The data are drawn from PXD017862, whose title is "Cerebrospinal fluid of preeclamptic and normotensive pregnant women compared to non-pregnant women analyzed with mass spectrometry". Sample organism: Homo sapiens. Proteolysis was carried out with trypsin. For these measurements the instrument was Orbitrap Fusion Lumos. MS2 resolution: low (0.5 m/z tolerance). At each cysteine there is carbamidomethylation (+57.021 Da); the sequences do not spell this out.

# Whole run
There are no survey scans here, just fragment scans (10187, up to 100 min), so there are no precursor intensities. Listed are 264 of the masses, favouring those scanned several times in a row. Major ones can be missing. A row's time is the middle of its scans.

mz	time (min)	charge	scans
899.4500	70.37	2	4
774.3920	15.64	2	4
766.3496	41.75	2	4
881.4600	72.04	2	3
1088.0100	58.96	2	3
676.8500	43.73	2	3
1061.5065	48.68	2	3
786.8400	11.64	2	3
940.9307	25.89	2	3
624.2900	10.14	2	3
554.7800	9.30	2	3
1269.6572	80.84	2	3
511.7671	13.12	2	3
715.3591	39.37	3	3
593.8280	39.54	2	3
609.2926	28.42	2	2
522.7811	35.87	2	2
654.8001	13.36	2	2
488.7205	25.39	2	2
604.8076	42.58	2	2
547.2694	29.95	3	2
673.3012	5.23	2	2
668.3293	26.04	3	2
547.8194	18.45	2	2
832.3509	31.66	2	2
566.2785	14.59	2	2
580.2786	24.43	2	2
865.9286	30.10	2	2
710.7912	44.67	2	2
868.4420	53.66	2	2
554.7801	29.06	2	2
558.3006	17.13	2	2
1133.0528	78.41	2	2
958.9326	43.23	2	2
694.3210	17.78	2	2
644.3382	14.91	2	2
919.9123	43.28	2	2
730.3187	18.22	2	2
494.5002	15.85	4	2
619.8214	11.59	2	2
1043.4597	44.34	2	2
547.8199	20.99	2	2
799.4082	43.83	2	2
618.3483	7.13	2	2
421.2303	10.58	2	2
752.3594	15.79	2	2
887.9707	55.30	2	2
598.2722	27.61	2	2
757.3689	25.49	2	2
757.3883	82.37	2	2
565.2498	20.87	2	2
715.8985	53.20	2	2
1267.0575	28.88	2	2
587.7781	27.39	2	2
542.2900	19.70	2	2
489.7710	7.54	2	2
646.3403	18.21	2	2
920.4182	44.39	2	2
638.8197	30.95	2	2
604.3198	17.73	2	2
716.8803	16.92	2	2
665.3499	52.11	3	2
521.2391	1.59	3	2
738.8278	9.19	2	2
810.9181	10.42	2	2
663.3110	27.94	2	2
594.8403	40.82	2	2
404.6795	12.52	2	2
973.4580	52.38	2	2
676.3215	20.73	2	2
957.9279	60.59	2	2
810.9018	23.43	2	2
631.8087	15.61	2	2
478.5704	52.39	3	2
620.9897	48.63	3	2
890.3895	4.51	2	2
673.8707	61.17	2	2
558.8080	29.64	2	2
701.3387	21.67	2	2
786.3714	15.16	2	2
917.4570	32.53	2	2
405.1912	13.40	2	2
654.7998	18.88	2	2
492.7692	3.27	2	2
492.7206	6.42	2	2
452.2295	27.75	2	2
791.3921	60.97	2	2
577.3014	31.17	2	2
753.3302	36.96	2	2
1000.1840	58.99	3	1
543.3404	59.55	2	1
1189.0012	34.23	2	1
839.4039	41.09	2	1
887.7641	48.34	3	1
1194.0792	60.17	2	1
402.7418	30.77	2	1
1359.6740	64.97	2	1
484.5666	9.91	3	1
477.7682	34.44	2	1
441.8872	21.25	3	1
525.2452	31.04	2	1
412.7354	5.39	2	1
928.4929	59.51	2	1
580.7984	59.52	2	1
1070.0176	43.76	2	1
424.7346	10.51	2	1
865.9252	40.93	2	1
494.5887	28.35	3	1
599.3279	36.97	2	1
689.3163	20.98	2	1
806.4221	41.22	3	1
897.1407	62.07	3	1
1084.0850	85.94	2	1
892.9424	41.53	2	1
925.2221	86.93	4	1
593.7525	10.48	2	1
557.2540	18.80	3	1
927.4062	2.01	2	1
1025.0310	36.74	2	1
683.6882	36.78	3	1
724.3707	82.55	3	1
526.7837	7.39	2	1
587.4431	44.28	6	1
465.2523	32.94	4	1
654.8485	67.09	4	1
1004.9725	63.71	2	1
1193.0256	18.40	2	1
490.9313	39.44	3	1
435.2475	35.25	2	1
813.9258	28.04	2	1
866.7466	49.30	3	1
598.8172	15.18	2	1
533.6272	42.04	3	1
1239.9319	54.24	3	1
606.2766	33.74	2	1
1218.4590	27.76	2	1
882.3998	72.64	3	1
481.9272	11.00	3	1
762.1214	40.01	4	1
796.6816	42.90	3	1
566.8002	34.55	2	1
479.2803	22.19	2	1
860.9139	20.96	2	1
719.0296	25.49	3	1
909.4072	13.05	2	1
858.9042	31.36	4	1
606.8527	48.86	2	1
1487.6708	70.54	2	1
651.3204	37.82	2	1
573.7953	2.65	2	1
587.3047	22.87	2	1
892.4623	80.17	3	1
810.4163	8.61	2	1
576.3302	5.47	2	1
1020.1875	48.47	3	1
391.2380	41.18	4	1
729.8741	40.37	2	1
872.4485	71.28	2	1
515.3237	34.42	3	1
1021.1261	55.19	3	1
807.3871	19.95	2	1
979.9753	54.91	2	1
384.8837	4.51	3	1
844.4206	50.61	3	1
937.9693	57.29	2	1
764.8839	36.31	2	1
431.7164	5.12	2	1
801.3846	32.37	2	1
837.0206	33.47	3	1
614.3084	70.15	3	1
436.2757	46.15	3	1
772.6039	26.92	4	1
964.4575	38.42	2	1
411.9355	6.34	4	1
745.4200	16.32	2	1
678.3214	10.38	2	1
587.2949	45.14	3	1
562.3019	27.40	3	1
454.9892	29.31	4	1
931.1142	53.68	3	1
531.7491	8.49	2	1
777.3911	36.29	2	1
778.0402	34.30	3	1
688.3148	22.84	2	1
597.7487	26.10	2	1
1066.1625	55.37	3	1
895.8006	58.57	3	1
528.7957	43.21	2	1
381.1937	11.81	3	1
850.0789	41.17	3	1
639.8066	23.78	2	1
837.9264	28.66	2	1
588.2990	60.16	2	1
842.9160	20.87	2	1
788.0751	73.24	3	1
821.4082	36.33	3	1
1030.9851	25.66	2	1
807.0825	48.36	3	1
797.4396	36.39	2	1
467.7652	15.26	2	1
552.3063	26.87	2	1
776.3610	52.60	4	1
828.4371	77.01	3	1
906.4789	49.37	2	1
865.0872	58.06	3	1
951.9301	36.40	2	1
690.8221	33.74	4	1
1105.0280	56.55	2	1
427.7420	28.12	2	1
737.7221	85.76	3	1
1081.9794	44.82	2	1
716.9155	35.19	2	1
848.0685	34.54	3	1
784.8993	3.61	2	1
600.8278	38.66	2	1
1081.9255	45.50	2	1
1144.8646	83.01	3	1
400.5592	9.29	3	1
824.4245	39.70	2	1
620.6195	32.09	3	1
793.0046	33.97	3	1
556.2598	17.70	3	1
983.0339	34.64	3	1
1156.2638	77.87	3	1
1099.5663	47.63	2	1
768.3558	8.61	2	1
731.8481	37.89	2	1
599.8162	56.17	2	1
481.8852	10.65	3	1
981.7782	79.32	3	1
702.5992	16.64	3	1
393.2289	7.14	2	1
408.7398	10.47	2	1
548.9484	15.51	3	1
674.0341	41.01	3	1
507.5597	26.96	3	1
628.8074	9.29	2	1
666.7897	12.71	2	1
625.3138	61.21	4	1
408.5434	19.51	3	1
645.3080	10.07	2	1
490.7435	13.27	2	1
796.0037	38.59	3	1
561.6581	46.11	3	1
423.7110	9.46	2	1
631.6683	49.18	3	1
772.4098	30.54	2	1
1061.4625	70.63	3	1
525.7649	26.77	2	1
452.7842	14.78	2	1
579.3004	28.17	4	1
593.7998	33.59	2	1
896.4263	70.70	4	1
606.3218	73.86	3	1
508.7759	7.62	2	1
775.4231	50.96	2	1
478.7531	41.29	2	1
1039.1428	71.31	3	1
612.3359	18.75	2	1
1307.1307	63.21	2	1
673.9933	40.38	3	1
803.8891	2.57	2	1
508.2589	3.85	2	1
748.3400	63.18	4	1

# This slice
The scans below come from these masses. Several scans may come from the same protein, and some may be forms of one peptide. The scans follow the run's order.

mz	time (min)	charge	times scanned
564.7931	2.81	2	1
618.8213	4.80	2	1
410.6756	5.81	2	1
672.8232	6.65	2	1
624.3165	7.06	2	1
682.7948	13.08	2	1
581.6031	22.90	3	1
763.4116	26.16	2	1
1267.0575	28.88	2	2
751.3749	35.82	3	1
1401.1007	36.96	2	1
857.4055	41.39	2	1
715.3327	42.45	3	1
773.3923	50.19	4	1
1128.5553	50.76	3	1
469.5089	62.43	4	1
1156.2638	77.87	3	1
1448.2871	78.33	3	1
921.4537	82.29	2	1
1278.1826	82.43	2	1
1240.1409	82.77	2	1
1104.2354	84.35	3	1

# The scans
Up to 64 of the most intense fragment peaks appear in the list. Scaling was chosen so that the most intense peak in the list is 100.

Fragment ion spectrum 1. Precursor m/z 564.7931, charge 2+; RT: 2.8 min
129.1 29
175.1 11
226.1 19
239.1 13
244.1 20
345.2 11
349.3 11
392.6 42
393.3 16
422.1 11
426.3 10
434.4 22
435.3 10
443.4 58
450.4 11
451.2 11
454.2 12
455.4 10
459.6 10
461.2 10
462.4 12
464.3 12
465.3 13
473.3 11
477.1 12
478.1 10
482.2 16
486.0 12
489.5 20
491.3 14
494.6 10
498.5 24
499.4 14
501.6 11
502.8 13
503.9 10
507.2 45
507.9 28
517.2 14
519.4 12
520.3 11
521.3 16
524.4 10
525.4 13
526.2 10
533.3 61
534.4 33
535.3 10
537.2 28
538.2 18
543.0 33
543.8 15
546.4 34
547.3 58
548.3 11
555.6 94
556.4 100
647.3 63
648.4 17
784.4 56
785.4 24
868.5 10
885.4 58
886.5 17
Annotation:
y1	175.1
b2-H2O	226.1
b2	244.1
b3	345.2
y3	349.3
y7 2+	392.6
y8 2+	443.4
a4	454.2
b4-H2O	464.3
b4-NH3	465.3
b4	482.2
y9 2+	507.2
y5	533.3
parent-H2O 2+	555.6
y6	647.3
y6 isotope	648.4
y7	784.4
y7 isotope	785.4
y8	885.4
y8 isotope	886.5
Best hit: DKTHNALSSR [0.99]
Source protein: Reelin (RELN, P78509)

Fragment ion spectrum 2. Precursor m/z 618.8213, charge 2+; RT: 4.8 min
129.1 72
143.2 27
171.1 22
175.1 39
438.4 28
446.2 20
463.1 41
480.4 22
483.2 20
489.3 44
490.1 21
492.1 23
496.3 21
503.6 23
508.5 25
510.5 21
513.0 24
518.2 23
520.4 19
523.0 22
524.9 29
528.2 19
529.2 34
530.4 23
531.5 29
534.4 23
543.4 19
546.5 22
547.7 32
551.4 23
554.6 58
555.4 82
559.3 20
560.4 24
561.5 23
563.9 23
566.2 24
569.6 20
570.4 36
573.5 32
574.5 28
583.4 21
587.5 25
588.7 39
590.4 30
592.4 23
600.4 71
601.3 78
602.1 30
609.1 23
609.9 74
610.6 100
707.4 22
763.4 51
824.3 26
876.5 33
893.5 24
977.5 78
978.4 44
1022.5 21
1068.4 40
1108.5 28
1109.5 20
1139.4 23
Annotation:
y1	175.1
y3-NH3 or a4	446.2
y3	463.1
y7 2+	489.3
y4	600.4
parent-H2O 2+	609.9
y5	763.4
y6	876.5
y7	977.5
y7 isotope	978.4
y8	1108.5
y8 isotope	1109.5
Best hit: KMTLYHCKR [0.99]
Source protein: Ribonuclease 4 (RNASE4, P34096)

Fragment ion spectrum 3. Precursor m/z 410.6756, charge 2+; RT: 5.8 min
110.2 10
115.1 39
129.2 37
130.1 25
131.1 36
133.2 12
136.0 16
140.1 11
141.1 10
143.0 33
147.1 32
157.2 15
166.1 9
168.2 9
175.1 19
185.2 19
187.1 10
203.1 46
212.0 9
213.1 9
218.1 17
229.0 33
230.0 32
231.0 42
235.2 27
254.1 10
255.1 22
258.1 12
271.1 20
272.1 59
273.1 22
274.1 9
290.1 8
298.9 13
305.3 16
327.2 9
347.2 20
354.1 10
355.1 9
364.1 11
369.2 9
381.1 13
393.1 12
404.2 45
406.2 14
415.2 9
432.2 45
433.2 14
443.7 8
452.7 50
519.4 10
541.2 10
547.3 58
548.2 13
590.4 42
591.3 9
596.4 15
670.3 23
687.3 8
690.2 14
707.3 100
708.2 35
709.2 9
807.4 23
Annotation:
y1-H2O	157.2
y1	175.1
a2	203.1
b2-H2O	213.1
b2	231.0
a3	290.1
b4-H2O	415.2
b5	547.3
b5 isotope	548.2
y5	590.4
y5 isotope	591.3
Best hit: DDSDNVR [0.90]
Source protein: OTU domain-containing protein 7B (OTUD7B, Q6GQQ9)

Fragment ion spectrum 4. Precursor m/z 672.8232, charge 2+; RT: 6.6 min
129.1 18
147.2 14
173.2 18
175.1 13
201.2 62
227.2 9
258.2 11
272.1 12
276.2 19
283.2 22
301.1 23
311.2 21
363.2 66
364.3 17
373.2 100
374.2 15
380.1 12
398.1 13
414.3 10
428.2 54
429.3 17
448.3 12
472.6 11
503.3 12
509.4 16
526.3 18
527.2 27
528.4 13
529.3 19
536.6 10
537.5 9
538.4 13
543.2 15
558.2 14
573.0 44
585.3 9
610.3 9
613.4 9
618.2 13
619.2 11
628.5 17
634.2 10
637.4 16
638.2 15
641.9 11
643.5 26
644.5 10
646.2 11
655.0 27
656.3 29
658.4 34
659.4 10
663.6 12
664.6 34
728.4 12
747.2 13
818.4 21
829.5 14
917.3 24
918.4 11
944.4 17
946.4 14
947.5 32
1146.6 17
Annotation:
a2	173.2
y1	175.1
b2	201.2
b3	272.1
a4	373.2
y4	428.2
y4 isotope	429.3
y5-NH3	526.3
y5	543.2
y11 2+	573.0
y12 2+	637.4
b7-H2O	656.3
parent-H2O 2+	663.6
parent-NH3 2+	664.6
y7	728.4
y8	829.5
b9	917.3
b9 isotope	918.4
y9	944.4
Best hit: AEAEDTGKDPVGR [0.99]
Source protein: Multimerin-2 (MMRN2, Q9H8L6)

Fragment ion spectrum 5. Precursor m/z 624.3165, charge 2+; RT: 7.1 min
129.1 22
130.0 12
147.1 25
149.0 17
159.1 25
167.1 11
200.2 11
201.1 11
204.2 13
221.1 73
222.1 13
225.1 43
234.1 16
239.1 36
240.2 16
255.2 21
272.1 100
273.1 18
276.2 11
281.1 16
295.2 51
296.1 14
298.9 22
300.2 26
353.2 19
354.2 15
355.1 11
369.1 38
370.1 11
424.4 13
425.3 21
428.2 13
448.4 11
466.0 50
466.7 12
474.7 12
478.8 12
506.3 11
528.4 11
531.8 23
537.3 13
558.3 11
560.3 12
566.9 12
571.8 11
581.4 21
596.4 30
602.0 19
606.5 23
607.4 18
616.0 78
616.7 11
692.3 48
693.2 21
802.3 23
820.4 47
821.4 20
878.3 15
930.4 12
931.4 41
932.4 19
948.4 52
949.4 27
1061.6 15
Annotation:
y1-H2O	129.1
y1	147.1
a2	272.1
y2	276.2
b2	300.2
b3	428.2
y8 2+	474.7
y4	506.3
a4	528.4
y6	692.3
y6 isotope	693.2
y7-H2O	802.3
y7	820.4
y7 isotope	821.4
y8-H2O	930.4
y8-NH3	931.4
y8-NH3 isotope	932.4
y8	948.4
y8 isotope	949.4
y9	1061.6
Best hit: WIQKGEETEK [0.99]
Source protein: Reelin (RELN, P78509)

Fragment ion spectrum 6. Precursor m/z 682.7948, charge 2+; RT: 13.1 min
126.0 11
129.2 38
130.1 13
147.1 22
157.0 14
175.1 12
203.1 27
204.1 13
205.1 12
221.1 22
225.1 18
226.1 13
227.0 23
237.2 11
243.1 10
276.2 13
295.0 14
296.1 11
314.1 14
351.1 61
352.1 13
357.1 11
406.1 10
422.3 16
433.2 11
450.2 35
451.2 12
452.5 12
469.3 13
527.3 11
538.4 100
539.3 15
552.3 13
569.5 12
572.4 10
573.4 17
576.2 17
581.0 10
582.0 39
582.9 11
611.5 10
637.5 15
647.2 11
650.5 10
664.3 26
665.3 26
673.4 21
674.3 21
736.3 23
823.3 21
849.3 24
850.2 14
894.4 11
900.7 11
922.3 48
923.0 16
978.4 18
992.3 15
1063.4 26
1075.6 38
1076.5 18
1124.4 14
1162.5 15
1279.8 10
Annotation:
y1-H2O	129.2
y1	147.1
a2	175.1
b2	203.1
y2	276.2
y8 2+	538.4
y4	576.2
y9 2+	582.0
y5	736.3
y6	849.3
y6 isotope	850.2
y7	978.4
y8	1075.6
y8 isotope	1076.5
y9	1162.5
Best hit: SDSPEICHYEK [0.99]
Source protein: Repulsive guidance molecule A (RGMA, Q96B86)

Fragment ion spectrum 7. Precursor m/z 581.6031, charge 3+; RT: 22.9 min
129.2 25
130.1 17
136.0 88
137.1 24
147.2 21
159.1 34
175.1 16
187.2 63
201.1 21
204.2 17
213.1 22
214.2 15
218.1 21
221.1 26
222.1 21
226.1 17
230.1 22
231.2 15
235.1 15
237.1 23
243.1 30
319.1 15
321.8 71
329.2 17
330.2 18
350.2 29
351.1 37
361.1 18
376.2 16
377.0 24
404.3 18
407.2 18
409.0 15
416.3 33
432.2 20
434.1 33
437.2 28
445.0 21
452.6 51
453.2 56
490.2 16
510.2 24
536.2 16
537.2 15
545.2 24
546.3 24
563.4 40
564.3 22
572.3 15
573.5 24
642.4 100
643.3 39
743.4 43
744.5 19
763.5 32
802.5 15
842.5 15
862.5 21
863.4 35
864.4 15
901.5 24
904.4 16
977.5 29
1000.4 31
Annotation:
y1	175.1
b2	218.1
y5 2+	321.8
y3	416.3
b4	434.1
y4	545.2
y5	642.4
y5 isotope	643.3
y6	743.4
y6 isotope	744.5
y13 2+	763.5
y7	842.5
b9	1000.4
Best hit: GCSEGHCLVTPEIQR [0.99]
Source protein: Protocadherin Fat 2 (FAT2, Q9NYQ8)

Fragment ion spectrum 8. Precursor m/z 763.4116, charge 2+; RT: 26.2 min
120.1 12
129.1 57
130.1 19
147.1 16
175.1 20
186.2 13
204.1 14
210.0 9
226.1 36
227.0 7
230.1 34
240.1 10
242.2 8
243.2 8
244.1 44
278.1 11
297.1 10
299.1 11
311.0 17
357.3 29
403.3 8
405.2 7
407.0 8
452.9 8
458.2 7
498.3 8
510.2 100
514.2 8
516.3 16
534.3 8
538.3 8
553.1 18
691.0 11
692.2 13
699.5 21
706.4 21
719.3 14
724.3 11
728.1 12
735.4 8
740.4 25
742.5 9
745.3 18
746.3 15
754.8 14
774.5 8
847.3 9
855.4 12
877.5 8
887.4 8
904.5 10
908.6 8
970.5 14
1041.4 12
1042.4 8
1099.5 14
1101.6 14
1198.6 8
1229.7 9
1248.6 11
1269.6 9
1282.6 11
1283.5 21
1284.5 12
Annotation:
b2	129.1
y1	147.1
b3	226.1
y2	278.1
b4	297.1
b5-H2O	407.0
a6	498.3
y12 2+	699.5
y13 2+	728.1
b8-NH3	735.4
y6	774.5
y7	887.4
b9	908.6
y9	1101.6
y10	1229.7
b12	1248.6
Best hit: AGPAQTLIRPQDMK [0.99]
Source protein: Pro-adrenomedullin (ADM, P35318)

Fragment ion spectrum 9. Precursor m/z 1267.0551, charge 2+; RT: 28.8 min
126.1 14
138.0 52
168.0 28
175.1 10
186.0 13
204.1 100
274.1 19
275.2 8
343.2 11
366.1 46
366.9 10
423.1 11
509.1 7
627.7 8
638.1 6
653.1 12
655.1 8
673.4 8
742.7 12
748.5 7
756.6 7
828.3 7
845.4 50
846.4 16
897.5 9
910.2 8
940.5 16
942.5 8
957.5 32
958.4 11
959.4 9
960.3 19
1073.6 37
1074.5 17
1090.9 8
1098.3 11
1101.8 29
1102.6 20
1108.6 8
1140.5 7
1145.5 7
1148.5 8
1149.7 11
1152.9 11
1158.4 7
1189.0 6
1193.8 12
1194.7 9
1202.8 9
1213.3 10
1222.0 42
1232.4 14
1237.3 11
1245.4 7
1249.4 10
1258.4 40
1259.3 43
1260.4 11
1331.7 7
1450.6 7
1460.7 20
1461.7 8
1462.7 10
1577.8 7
Annotation:
y1	175.1
a2	186.0
b3	343.2
y3-NH3	423.1
b7-NH3	828.3
b7	845.4
b7 isotope	846.4
b8-H2O or y7-NH3	940.5
y7	957.5
b9	1073.6
b9 isotope	1074.5
y19 2+	1189.0
parent-H2O 2+	1258.4
y10	1331.7
y11	1460.7
y11 isotope	1461.7
Best hit: RGEQCVDIDECTIPPYCHQR [0.90]
Source protein: EGF-containing fibulin-like extracellular matrix protein 1 (EFEMP1, Q12805)

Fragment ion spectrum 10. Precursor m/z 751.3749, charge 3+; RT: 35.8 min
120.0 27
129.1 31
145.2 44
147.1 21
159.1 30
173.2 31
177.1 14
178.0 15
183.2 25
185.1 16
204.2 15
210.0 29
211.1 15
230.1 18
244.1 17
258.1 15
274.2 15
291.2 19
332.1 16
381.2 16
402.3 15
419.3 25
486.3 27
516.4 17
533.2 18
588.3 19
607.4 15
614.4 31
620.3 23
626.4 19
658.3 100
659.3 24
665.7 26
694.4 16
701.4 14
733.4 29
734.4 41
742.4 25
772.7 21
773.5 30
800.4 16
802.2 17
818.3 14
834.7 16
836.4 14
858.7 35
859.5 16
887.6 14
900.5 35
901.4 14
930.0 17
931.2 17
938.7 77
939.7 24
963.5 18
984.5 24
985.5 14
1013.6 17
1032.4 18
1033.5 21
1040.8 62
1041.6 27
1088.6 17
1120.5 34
Annotation:
immonium F	120.0
y1-H2O	129.1
a2	145.2
y1	147.1
immonium W	159.1
b2	173.2
b3	230.1
y9 2+	607.4
y5	614.4
y6	800.4
y14 2+	858.7
y15 2+	938.7
y7	963.5
y17 2+	1040.8
Best hit: TAGFCGNPSFHLYWPNKKK [0.99]
Source protein: Reelin (RELN, P78509)

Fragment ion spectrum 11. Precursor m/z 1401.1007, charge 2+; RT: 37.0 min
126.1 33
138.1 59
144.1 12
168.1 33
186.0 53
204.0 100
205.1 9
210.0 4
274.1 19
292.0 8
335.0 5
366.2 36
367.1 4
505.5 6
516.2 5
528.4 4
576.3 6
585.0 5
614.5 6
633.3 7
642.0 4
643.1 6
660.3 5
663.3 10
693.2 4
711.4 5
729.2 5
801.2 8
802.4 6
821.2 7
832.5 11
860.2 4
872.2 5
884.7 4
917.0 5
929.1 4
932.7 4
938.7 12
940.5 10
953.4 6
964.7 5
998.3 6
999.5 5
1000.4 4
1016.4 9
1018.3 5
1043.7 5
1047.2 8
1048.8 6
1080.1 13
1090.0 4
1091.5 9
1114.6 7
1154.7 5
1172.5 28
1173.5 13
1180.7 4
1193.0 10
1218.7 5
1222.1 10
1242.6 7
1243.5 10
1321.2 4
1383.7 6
Annotation:
y2	335.0
b6	516.2
y5	576.3
y6	633.3
b8	660.3
y9	832.5
b11-H2O	998.3
b11-H2O isotope	999.5
b11	1016.4
y12	1172.5
y12 isotope	1173.5
y27 2+	1321.2
Best hit: CGSGGPGSCPVPQECVPQDGAAGAGLCR [0.90]
Source protein: Multiple epidermal growth factor-like domains protein 8 (MEGF8, Q7Z7M0)

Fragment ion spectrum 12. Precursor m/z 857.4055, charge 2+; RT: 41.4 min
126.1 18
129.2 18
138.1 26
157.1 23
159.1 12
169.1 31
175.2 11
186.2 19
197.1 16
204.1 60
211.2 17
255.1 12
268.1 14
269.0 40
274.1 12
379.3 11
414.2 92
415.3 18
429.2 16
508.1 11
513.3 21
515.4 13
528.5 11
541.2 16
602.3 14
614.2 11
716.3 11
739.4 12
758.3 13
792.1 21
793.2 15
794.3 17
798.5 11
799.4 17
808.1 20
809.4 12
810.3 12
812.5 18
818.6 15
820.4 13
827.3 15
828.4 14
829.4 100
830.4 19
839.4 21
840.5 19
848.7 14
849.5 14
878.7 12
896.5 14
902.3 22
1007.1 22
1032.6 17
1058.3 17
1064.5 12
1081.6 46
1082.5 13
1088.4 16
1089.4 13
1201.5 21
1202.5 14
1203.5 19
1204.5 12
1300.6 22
Annotation:
immonium W	159.1
y2-H2O	186.2
y2	204.1
b2	269.0
y4	414.2
y4 isotope	415.3
b3	429.2
y5	513.3
b6	716.3
y14 2+	792.1
y7	812.5
parent-H2O 2+	848.7
b8	902.3
b9	1088.4
b9 isotope	1089.4
b10	1201.5
b10 isotope	1202.5
b11	1300.6
Best hit: MHCSAEGEWLVPIGK [0.99]
Source protein: Ephrin type-A receptor 7 (EPHA7, Q15375) (or a close relative)

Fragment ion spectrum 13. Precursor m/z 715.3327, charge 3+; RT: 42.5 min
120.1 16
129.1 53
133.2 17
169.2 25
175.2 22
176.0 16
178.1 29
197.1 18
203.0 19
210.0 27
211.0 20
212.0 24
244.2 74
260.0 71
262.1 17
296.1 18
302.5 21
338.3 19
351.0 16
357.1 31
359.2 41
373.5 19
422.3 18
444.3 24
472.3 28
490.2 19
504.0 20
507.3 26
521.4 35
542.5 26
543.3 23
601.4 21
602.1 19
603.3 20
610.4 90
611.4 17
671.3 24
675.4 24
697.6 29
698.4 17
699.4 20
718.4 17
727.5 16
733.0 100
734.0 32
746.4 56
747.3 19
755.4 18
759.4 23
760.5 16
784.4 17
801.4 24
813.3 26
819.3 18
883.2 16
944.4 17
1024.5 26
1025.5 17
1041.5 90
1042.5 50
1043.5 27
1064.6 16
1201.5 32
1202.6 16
Annotation:
y1	175.2
b2	262.1
b3-H2O	357.1
b4	472.3
y4	490.2
y5	603.3
y12 2+	610.4
y7	759.4
y16 2+	801.4
Best hit: TCLPAPGVEGGGCEGVLEEGR [0.90] or SHAPNPAAPVCPCLEGFYR selected as M+1 [0.05]
Another sequence also explains some of the peaks.
Source protein: Adhesion G protein-coupled receptor B1 (ADGRB1, O14514)

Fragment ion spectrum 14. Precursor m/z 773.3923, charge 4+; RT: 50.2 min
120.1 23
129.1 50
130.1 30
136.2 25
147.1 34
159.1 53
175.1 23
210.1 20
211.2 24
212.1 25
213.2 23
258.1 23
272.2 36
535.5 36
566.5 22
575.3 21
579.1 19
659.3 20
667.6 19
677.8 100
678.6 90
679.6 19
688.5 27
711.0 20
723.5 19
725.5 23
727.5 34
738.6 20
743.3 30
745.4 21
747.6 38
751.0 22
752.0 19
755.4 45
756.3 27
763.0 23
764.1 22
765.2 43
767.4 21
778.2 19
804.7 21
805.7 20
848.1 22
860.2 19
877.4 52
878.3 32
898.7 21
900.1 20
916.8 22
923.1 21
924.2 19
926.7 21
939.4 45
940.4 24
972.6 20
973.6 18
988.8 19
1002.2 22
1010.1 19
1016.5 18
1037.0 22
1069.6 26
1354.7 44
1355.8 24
Annotation:
immonium F	120.1
y1-H2O	129.1
y1	147.1
immonium W	159.1
b2	175.1
b3-H2O	258.1
y10 2+	535.5
y13 2+	677.8
y14 2+	727.5
y7	747.6
b14 2+	763.0
y23 3+	804.7
b16-H2O 2+	860.2
y25 3+	877.4
y26 3+	939.4
y9 or y18 2+	972.6
y10	1069.6
y13	1354.7
y13 isotope	1355.8
Best hit: SSTWSMTAHGTTFELVPTSPPKDVTVVSK [0.99]
Source protein: Neogenin (NEO1, Q92859)

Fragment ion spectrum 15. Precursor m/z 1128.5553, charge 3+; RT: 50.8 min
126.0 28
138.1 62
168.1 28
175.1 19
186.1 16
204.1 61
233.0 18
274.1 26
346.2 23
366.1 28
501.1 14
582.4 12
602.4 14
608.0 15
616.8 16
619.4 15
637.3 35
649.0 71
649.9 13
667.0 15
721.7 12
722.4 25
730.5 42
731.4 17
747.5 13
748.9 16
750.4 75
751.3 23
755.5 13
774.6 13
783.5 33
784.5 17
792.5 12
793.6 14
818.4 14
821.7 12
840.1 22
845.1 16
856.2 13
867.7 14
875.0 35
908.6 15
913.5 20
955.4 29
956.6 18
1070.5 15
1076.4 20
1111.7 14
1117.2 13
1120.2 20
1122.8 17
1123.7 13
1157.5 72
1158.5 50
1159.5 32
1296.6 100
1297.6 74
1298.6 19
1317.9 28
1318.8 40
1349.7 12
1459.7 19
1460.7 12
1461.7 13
Annotation:
y2 2+	138.1
y1	175.1
y2	274.1
y6 2+	366.1
b12 2+	582.4
y5	602.4
b7-H2O	619.4
b7	637.3
y11 2+	649.0
a8	722.4
y12 2+	730.5
y6	731.4
b15 2+	748.9
b8	750.4
b8 isotope	751.3
b16-H2O 2+	783.5
b16 2+	792.5
y7	818.4
b17-H2O 2+	840.1
b24 3+	856.2
b18 2+	913.5
y8	955.4
y8 isotope	956.6
y9	1070.5
b11	1076.4
parent-H2O 3+	1122.8
b22 2+	1157.5
y11	1296.6
y11 isotope	1297.6
y23 2+ or b25-H2O 2+	1317.9
b14	1349.7
y12	1459.7
y12 isotope	1460.7
Best hit: LGANGSHIPQTSSVFSIEVYPEDHSELQSVR [0.99]
Source protein: Dystroglycan 1 (DAG1, Q14118)

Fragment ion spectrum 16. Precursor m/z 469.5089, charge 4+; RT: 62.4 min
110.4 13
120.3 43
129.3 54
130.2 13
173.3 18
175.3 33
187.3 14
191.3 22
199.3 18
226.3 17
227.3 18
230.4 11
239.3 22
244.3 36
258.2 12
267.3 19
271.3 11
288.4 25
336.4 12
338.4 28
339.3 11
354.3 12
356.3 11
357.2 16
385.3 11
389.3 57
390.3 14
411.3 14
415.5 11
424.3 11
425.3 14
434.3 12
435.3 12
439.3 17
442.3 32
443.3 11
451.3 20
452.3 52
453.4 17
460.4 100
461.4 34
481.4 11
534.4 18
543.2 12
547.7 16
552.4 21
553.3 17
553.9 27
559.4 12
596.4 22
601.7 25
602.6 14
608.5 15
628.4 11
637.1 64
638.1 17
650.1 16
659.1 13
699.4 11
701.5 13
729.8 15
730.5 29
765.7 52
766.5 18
Annotation:
immonium F	120.3
y1	175.3
y2-NH3	271.3
y2	288.4
b7 2+	424.3
Best hit: VFDVDRDGVLSRVELR [0.55] or EVTIKKPNGETSTTTIR [0.15]
Another sequence also explains some of the peaks.
Source protein: Ubiquitin carboxyl-terminal hydrolase 32 (USP32, Q8NFA0), if the peptide is right

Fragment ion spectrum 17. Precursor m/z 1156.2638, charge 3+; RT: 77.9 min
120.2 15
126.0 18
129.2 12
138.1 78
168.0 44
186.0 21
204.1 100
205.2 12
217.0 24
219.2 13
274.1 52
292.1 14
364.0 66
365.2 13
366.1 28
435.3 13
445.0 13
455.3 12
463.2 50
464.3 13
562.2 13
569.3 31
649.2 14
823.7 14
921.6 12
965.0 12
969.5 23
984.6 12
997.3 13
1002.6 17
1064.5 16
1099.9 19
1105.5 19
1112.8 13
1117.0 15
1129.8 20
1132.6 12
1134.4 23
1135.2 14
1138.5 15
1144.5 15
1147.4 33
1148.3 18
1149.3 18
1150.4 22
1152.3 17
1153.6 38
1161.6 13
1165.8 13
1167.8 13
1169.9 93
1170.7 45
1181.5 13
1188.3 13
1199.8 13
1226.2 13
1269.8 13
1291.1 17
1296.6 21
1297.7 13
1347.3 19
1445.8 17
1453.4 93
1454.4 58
Annotation:
immonium F	120.2
b2	217.0
b3	364.0
b3 isotope	365.2
b4	463.2
b4 isotope	464.3
b5	562.2
y26 3+	969.5
y18 2+ or b18-H2O 2+	984.6
y27 3+	1002.6
parent-H2O 3+	1150.4
b20 2+	1153.6
y21 2+	1169.9
y22 2+	1226.2
y23 2+	1291.1
y24 2+	1347.3
y26 2+	1453.4
Best hit: SEFVVPDLELPSWLTTGNYRIESVLSSSGKR [0.90]
Source protein: Ganglioside GM2 activator (GM2A, P17900)

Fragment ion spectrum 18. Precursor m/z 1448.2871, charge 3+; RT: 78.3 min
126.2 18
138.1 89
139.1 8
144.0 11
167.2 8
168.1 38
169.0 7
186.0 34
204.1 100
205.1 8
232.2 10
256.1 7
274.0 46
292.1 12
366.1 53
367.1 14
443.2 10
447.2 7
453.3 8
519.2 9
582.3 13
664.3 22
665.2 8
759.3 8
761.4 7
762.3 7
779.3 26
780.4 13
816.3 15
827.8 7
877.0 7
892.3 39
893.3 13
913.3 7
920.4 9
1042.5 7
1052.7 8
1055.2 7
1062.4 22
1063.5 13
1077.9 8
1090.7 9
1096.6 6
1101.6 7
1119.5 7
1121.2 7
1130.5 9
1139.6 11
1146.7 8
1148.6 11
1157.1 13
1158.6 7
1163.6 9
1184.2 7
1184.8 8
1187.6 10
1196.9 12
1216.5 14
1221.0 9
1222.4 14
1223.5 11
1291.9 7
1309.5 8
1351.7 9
Annotation:
y2	232.2
b4-H2O	443.2
y4	447.2
y6	664.3
y6 isotope	665.2
y7-H2O	761.4
y7-NH3	762.3
y7	779.3
y7 isotope	780.4
b7	816.3
y8	892.3
y8 isotope	893.3
b8	913.3
y10	1062.4
y10 isotope	1063.5
b10	1139.6
b22 2+	1146.7
y21 2+	1221.0
y11	1222.4
y11 isotope	1223.5
Best hit: SFPEPEEPPEGGSYAGSLAEPYEELEAEECGILDGCTNGR [0.90]
Source protein: Latent-transforming growth factor beta-binding protein 4 (LTBP4, Q8N2S1)

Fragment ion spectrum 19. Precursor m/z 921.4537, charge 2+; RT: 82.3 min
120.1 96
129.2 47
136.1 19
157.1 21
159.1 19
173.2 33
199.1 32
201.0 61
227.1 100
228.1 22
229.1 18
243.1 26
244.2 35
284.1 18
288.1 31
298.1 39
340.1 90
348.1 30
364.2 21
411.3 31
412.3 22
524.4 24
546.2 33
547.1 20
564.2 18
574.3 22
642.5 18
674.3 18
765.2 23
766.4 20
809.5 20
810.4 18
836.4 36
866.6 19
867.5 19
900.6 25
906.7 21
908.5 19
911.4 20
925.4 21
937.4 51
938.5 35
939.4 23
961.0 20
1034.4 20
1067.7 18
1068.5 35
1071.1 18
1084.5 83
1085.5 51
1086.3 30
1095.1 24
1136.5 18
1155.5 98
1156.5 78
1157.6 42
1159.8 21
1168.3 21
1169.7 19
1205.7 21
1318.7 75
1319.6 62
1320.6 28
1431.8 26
Annotation:
immonium F	120.1
immonium Y	136.1
a2	157.1
immonium W	159.1
y2	288.1
b4	411.3
b5	524.4
y5	765.2
y6	836.4
y7	937.4
y7 isotope	938.5
y8	1084.5
y8 isotope	1085.5
y9	1155.5
y9 isotope	1156.5
y10	1318.7
y10 isotope	1319.6
y11	1431.8
Best hit: ALPELYAFTACMWLR [0.99]
Source protein: Neuronal pentraxin receptor (NPTXR, O95502)

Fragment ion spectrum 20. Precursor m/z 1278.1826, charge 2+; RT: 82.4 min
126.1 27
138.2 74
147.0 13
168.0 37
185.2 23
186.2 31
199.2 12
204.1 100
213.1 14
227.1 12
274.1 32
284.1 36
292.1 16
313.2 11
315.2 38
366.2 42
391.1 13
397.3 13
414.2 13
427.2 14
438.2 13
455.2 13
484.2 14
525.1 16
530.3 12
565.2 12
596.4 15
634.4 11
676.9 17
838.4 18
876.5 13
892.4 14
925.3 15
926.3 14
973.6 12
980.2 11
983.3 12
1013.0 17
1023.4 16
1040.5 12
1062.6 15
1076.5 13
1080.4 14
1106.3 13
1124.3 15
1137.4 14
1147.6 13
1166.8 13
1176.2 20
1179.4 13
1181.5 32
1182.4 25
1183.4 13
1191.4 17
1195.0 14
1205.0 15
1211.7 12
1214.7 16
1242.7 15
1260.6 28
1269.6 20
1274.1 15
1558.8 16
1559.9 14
Annotation:
y1	147.0
a2	185.2
b2	213.1
b3	284.1
b4	397.3
b5	525.1
b6	596.4
y5	634.4
y7	892.4
b12-H2O	1076.5
y13	1558.8
y13 isotope	1559.9
Best hit: VIALQAGGSAEPEEVVLEELQVFK [0.90]
Source protein: Semaphorin-3G (SEMA3G, Q9NS98)

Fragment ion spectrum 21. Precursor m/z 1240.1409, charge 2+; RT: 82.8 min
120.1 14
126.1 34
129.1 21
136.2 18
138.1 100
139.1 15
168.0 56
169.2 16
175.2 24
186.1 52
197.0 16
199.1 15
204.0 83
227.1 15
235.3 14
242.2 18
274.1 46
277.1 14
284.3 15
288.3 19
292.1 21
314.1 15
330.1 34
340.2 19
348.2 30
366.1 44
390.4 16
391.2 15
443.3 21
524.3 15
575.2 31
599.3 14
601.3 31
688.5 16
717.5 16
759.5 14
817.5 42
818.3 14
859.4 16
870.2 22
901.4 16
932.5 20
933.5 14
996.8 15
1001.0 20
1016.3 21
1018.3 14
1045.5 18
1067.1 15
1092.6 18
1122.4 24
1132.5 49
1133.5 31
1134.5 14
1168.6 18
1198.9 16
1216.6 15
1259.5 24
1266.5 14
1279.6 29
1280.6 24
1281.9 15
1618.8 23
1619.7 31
Annotation:
y1	175.2
b2	235.3
y2	288.3
b3-H2O	330.1
b3	348.2
b4-H2O	443.3
y5	575.2
y6	688.5
b6	717.5
y7	817.5
y7 isotope	818.3
y8	932.5
y8 isotope	933.5
y9	1045.5
y10	1132.5
y10 isotope	1133.5
y11	1279.6
y11 isotope	1280.6
y14	1618.8
Best hit: FSILQQGSPELFSIDELTGEIR [0.99]
Source protein: Cadherin-15 (CDH15, P55291)

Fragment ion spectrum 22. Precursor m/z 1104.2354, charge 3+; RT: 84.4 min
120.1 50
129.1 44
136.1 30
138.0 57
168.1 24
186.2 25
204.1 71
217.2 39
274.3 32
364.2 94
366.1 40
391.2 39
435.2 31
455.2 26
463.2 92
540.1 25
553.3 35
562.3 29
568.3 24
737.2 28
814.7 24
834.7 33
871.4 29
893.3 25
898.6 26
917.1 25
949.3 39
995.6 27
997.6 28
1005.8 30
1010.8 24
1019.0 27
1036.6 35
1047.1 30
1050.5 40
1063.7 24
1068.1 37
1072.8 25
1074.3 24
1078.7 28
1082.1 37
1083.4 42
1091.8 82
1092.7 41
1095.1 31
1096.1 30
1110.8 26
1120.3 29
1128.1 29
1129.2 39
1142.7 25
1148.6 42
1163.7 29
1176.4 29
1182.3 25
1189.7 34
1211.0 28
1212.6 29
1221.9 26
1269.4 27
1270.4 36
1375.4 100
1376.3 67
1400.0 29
Compared with scan 17, this peptide measures about 156.09 Da lighter. Shared peaks include scan 17's b2, b3, b4 and b5. Moved by the same mass, divided by the ion's charge: that scan's y21 2+ to 1091.8 (y20 2+ here), y22 2+ to 1148.6 (y21 2+ here), y23 2+ to 1212.6 (y22 2+ here), y24 2+ to 1269.4 (y23 2+ here), y26 2+ to 1375.4 (y25 2+ here).
Annotation:
immonium F	120.1
y1-H2O	129.1
immonium Y	136.1
y2-H2O	186.2
y2	204.1
b2	217.2
b3	364.2
b4	463.2
b5	562.3
y20 2+	1091.8
y21 2+	1148.6
y22 2+	1212.6
y23 2+	1269.4
y25 2+	1375.4
Best hit: SEFVVPDLELPSWLTTGNYRIESVLSSSGK [0.90]
Source protein: Ganglioside GM2 activator (GM2A, P17900)

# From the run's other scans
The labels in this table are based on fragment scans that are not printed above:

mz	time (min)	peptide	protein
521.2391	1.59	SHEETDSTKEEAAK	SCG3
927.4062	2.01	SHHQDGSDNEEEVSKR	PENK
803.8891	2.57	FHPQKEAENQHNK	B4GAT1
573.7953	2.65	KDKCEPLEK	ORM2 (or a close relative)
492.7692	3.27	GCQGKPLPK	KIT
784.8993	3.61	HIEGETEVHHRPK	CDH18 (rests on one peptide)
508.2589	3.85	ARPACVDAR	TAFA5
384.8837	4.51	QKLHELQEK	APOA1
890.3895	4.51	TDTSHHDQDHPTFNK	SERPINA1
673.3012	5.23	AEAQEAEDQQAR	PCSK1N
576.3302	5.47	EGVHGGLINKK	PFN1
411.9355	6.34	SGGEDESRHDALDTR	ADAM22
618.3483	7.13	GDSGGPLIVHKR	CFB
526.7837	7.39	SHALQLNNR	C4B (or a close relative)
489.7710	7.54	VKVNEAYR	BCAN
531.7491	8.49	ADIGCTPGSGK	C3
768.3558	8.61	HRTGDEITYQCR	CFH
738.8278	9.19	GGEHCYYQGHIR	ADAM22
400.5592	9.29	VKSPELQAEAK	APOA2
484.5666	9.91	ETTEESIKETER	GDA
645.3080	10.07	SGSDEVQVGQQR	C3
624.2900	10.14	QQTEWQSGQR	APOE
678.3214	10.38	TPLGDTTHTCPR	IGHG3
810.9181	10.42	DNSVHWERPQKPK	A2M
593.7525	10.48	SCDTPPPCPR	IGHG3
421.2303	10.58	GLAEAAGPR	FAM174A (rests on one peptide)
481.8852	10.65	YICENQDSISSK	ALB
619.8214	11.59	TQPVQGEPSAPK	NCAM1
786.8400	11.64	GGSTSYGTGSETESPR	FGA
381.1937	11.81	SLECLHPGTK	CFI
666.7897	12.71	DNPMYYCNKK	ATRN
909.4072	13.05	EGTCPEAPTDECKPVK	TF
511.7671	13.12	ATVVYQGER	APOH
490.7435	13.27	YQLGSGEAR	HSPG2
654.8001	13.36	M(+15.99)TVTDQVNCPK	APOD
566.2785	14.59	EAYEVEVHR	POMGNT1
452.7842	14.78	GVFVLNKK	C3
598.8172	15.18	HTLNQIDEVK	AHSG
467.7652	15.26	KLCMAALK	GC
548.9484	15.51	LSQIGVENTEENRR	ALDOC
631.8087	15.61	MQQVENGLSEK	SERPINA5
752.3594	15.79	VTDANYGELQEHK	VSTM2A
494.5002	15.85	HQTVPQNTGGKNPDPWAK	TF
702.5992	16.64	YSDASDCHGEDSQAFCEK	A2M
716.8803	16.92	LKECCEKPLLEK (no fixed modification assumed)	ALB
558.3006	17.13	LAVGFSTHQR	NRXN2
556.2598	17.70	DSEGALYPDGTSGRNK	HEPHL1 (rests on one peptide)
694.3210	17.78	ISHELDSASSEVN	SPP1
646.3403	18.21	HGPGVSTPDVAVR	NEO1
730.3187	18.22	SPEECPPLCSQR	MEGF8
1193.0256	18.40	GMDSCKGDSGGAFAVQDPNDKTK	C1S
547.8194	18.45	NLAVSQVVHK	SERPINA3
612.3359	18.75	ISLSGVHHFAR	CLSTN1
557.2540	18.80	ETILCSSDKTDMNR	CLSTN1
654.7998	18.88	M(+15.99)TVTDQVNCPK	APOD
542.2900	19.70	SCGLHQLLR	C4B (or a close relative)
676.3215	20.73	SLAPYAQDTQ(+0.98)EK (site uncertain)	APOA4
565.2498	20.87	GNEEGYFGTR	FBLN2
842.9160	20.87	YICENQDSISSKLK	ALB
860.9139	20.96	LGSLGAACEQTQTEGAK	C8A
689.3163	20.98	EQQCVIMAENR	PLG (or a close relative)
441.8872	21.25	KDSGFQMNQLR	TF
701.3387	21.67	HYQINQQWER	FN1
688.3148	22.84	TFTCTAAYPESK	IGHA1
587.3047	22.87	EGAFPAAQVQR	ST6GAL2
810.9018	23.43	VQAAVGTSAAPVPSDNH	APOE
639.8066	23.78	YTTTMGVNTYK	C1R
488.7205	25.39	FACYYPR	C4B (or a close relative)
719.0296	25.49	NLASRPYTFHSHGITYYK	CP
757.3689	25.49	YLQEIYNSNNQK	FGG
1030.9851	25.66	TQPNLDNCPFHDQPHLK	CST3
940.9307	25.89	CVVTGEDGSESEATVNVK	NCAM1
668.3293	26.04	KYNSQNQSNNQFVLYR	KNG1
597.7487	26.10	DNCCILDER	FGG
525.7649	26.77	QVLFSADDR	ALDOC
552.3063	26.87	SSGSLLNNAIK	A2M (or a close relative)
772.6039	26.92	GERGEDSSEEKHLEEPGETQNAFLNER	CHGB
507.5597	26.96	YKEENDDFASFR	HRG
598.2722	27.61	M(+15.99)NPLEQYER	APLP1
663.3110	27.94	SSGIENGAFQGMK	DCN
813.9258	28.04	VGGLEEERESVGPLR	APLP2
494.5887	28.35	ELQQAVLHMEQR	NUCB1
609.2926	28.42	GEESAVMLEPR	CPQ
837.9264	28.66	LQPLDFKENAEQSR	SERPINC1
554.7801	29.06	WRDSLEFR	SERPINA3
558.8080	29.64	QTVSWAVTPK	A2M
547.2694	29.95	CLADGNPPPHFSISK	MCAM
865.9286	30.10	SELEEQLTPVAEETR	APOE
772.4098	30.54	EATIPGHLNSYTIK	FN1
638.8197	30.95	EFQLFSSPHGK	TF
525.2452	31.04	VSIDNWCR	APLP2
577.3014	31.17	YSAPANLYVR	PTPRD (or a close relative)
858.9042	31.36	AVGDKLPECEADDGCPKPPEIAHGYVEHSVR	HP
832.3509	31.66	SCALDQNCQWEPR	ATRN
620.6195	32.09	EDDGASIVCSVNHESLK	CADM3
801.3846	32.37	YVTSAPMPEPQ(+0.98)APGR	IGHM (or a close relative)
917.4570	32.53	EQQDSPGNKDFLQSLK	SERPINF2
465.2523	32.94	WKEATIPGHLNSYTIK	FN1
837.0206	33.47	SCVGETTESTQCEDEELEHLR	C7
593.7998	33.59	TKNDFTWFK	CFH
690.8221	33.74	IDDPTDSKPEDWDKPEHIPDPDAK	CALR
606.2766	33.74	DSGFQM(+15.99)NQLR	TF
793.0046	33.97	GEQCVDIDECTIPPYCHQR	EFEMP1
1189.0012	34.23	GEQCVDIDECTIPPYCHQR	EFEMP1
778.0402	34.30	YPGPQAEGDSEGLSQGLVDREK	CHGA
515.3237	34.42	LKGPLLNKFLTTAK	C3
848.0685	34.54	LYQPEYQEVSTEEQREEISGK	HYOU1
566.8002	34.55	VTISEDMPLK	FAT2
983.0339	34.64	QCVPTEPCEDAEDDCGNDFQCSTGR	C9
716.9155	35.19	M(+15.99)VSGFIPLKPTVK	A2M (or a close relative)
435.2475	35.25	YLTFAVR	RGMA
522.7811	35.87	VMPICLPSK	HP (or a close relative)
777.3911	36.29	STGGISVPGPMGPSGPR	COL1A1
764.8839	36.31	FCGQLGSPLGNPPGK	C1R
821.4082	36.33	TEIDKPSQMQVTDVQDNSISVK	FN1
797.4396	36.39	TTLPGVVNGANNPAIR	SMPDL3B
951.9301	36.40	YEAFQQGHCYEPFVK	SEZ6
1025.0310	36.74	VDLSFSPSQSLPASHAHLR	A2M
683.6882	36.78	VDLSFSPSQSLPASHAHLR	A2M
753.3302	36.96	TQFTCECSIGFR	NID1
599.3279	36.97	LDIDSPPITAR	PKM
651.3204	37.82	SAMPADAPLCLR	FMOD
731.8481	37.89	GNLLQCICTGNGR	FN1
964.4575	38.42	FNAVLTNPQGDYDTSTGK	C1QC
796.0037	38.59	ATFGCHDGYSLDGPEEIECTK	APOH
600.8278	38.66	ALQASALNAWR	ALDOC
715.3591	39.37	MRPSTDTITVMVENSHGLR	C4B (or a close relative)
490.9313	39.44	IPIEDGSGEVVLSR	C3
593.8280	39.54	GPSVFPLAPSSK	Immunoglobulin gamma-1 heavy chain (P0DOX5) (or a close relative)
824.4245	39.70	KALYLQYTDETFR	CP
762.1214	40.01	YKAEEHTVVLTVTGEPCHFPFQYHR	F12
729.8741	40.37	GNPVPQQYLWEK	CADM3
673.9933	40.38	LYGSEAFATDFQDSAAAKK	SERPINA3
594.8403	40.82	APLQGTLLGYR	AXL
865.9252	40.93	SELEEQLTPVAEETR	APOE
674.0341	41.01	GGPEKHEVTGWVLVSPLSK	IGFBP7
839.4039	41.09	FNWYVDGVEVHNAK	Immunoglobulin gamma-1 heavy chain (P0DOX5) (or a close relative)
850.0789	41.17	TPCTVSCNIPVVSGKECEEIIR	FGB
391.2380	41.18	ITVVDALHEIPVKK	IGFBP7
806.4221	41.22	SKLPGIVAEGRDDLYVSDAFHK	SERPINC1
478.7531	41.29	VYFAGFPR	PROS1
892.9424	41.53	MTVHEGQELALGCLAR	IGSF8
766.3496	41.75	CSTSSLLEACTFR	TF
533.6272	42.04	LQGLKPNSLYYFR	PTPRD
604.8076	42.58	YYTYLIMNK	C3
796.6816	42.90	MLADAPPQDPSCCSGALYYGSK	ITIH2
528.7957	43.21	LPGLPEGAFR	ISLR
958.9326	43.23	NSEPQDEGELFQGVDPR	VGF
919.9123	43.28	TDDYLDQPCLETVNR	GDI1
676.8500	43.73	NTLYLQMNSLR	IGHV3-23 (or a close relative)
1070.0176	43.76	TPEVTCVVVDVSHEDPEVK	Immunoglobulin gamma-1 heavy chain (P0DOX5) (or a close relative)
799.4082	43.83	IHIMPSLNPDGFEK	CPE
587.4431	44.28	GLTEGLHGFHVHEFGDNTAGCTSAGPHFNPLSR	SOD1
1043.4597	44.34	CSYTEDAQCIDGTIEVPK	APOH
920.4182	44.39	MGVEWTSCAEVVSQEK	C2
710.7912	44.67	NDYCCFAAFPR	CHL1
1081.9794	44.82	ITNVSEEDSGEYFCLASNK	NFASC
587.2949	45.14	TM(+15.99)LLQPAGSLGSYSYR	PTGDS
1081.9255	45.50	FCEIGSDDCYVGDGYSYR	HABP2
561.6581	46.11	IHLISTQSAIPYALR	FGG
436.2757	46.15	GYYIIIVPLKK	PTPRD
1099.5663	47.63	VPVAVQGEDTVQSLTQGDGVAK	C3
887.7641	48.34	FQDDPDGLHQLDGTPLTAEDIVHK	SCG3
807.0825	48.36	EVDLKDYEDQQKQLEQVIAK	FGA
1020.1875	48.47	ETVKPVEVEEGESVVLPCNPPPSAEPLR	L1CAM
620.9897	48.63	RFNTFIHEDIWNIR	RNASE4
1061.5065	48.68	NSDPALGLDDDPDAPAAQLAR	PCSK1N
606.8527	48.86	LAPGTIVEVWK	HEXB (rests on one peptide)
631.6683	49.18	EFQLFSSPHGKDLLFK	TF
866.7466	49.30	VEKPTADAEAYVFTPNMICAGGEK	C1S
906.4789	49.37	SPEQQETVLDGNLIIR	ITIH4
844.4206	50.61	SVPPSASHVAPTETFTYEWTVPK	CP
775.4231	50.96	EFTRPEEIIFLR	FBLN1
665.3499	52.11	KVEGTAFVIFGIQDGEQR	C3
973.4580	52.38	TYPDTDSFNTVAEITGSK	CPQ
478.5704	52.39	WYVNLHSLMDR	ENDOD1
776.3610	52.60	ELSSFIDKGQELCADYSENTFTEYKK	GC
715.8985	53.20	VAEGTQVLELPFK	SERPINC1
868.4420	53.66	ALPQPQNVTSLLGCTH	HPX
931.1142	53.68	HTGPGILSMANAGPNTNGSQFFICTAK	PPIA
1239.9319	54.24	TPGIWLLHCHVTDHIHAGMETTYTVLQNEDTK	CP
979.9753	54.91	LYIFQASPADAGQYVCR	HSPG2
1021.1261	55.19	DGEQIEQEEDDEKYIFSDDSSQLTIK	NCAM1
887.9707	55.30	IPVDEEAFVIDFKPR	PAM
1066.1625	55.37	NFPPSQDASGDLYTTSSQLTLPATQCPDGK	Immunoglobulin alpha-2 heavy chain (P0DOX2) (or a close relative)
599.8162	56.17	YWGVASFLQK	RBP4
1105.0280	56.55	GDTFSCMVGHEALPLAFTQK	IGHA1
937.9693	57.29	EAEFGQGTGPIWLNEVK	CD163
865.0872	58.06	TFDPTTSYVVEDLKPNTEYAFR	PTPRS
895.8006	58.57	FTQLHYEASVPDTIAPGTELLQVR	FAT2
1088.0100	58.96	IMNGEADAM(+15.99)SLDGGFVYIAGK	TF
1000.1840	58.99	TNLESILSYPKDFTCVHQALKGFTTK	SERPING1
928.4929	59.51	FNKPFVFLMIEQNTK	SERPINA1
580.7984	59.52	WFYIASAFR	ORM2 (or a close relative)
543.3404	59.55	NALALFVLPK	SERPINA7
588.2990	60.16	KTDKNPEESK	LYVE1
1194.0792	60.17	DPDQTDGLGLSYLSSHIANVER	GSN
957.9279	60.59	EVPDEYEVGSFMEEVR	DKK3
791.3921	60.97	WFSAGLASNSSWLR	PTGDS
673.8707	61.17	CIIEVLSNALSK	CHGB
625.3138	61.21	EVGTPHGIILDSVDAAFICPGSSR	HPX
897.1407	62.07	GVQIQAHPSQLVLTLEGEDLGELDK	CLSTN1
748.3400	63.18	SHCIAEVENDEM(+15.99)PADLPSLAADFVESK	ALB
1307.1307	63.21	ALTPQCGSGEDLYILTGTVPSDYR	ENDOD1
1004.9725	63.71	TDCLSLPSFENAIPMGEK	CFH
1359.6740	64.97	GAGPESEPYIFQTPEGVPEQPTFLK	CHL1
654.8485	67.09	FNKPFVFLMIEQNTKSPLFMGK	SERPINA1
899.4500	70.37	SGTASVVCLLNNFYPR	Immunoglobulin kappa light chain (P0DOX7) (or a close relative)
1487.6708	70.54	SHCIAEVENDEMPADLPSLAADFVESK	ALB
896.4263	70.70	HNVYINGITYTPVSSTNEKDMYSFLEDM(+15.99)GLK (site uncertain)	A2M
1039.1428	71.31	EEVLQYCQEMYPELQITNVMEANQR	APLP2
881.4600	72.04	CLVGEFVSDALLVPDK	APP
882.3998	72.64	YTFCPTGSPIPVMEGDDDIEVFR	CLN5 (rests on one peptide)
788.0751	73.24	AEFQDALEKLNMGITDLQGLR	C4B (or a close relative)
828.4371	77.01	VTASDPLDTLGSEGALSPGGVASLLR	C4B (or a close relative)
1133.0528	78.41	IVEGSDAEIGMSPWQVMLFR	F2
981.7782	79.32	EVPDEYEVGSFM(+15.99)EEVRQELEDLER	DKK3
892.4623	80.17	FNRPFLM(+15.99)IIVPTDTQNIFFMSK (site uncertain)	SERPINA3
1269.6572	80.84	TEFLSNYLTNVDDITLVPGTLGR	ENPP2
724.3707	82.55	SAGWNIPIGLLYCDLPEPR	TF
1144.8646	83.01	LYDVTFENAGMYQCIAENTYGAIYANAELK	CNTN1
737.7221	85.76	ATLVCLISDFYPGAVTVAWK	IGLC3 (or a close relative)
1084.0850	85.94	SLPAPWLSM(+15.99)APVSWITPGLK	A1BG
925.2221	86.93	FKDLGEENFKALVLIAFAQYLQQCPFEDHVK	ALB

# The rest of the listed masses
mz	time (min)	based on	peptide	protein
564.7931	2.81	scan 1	DKTHNALSSR	RELN
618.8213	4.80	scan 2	KMTLYHCKR	RNASE4
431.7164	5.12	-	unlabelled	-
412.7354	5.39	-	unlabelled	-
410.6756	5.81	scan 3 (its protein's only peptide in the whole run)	DDSDNVR	OTUD7B (rests on one peptide)
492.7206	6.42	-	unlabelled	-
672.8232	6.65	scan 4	AEAEDTGKDPVGR	MMRN2
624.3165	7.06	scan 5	WIQKGEETEK	RELN
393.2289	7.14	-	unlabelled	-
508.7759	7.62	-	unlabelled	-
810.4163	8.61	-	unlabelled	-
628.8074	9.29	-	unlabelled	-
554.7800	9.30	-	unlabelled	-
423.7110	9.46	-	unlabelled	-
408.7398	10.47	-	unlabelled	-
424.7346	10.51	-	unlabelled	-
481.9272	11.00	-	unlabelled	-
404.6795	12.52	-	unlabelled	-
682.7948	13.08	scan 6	SDSPEICHYEK	RGMA
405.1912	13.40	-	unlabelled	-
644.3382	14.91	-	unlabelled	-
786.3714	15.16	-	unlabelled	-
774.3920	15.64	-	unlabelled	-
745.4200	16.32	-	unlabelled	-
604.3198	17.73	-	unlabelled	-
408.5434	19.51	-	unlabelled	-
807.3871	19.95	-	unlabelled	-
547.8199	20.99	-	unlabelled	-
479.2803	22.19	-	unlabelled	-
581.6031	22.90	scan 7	GCSEGHCLVTPEIQR	FAT2
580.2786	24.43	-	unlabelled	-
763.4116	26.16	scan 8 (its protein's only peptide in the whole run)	AGPAQTLIRPQDMK	ADM (rests on one peptide)
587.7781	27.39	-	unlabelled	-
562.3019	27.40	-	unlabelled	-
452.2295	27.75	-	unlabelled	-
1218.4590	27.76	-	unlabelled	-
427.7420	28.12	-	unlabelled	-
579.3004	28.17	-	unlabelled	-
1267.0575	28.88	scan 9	RGEQCVDIDECTIPPYCHQR	EFEMP1
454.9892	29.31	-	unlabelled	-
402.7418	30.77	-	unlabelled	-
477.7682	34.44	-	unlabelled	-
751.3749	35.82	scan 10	TAGFCGNPSFHLYWPNKKK	RELN
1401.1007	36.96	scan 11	CGSGGPGSCPVPQECVPQDGAAGAGLCR	MEGF8
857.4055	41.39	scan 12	MHCSAEGEWLVPIGK	EPHA7 (or a close relative)
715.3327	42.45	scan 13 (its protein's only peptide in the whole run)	TCLPAPGVEGGGCEGVLEEGR	ADGRB1 (rests on one peptide)
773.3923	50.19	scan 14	SSTWSMTAHGTTFELVPTSPPKDVTVVSK	NEO1
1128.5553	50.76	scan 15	LGANGSHIPQTSSVFSIEVYPEDHSELQSVR	DAG1
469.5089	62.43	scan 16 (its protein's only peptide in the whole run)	VFDVDRDGVLSRVELR (uncertain)	USP32, if the peptide is right (rests on one peptide)
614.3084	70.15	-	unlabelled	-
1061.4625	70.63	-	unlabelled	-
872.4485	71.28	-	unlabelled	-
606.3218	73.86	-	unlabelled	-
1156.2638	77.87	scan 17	SEFVVPDLELPSWLTTGNYRIESVLSSSGKR	GM2A
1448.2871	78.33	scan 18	SFPEPEEPPEGGSYAGSLAEPYEELEAEECGILDGCTNGR	LTBP4
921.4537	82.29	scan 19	ALPELYAFTACMWLR	NPTXR
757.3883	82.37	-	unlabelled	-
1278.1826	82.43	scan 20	VIALQAGGSAEPEEVVLEELQVFK	SEMA3G
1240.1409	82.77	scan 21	FSILQQGSPELFSIDELTGEIR	CDH15
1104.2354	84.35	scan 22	SEFVVPDLELPSWLTTGNYRIESVLSSSGK	GM2A

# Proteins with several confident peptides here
- Scans 1, 5 and 10: 3 peptides of Reelin (RELN, P78509). These scans cover residues 3082-3110 and 3208-3217 of its 3460 residues.
- Scans 17 and 22: 2 peptides of Ganglioside GM2 activator (GM2A, P17900). These scans cover residues 150-180 of its 193 residues.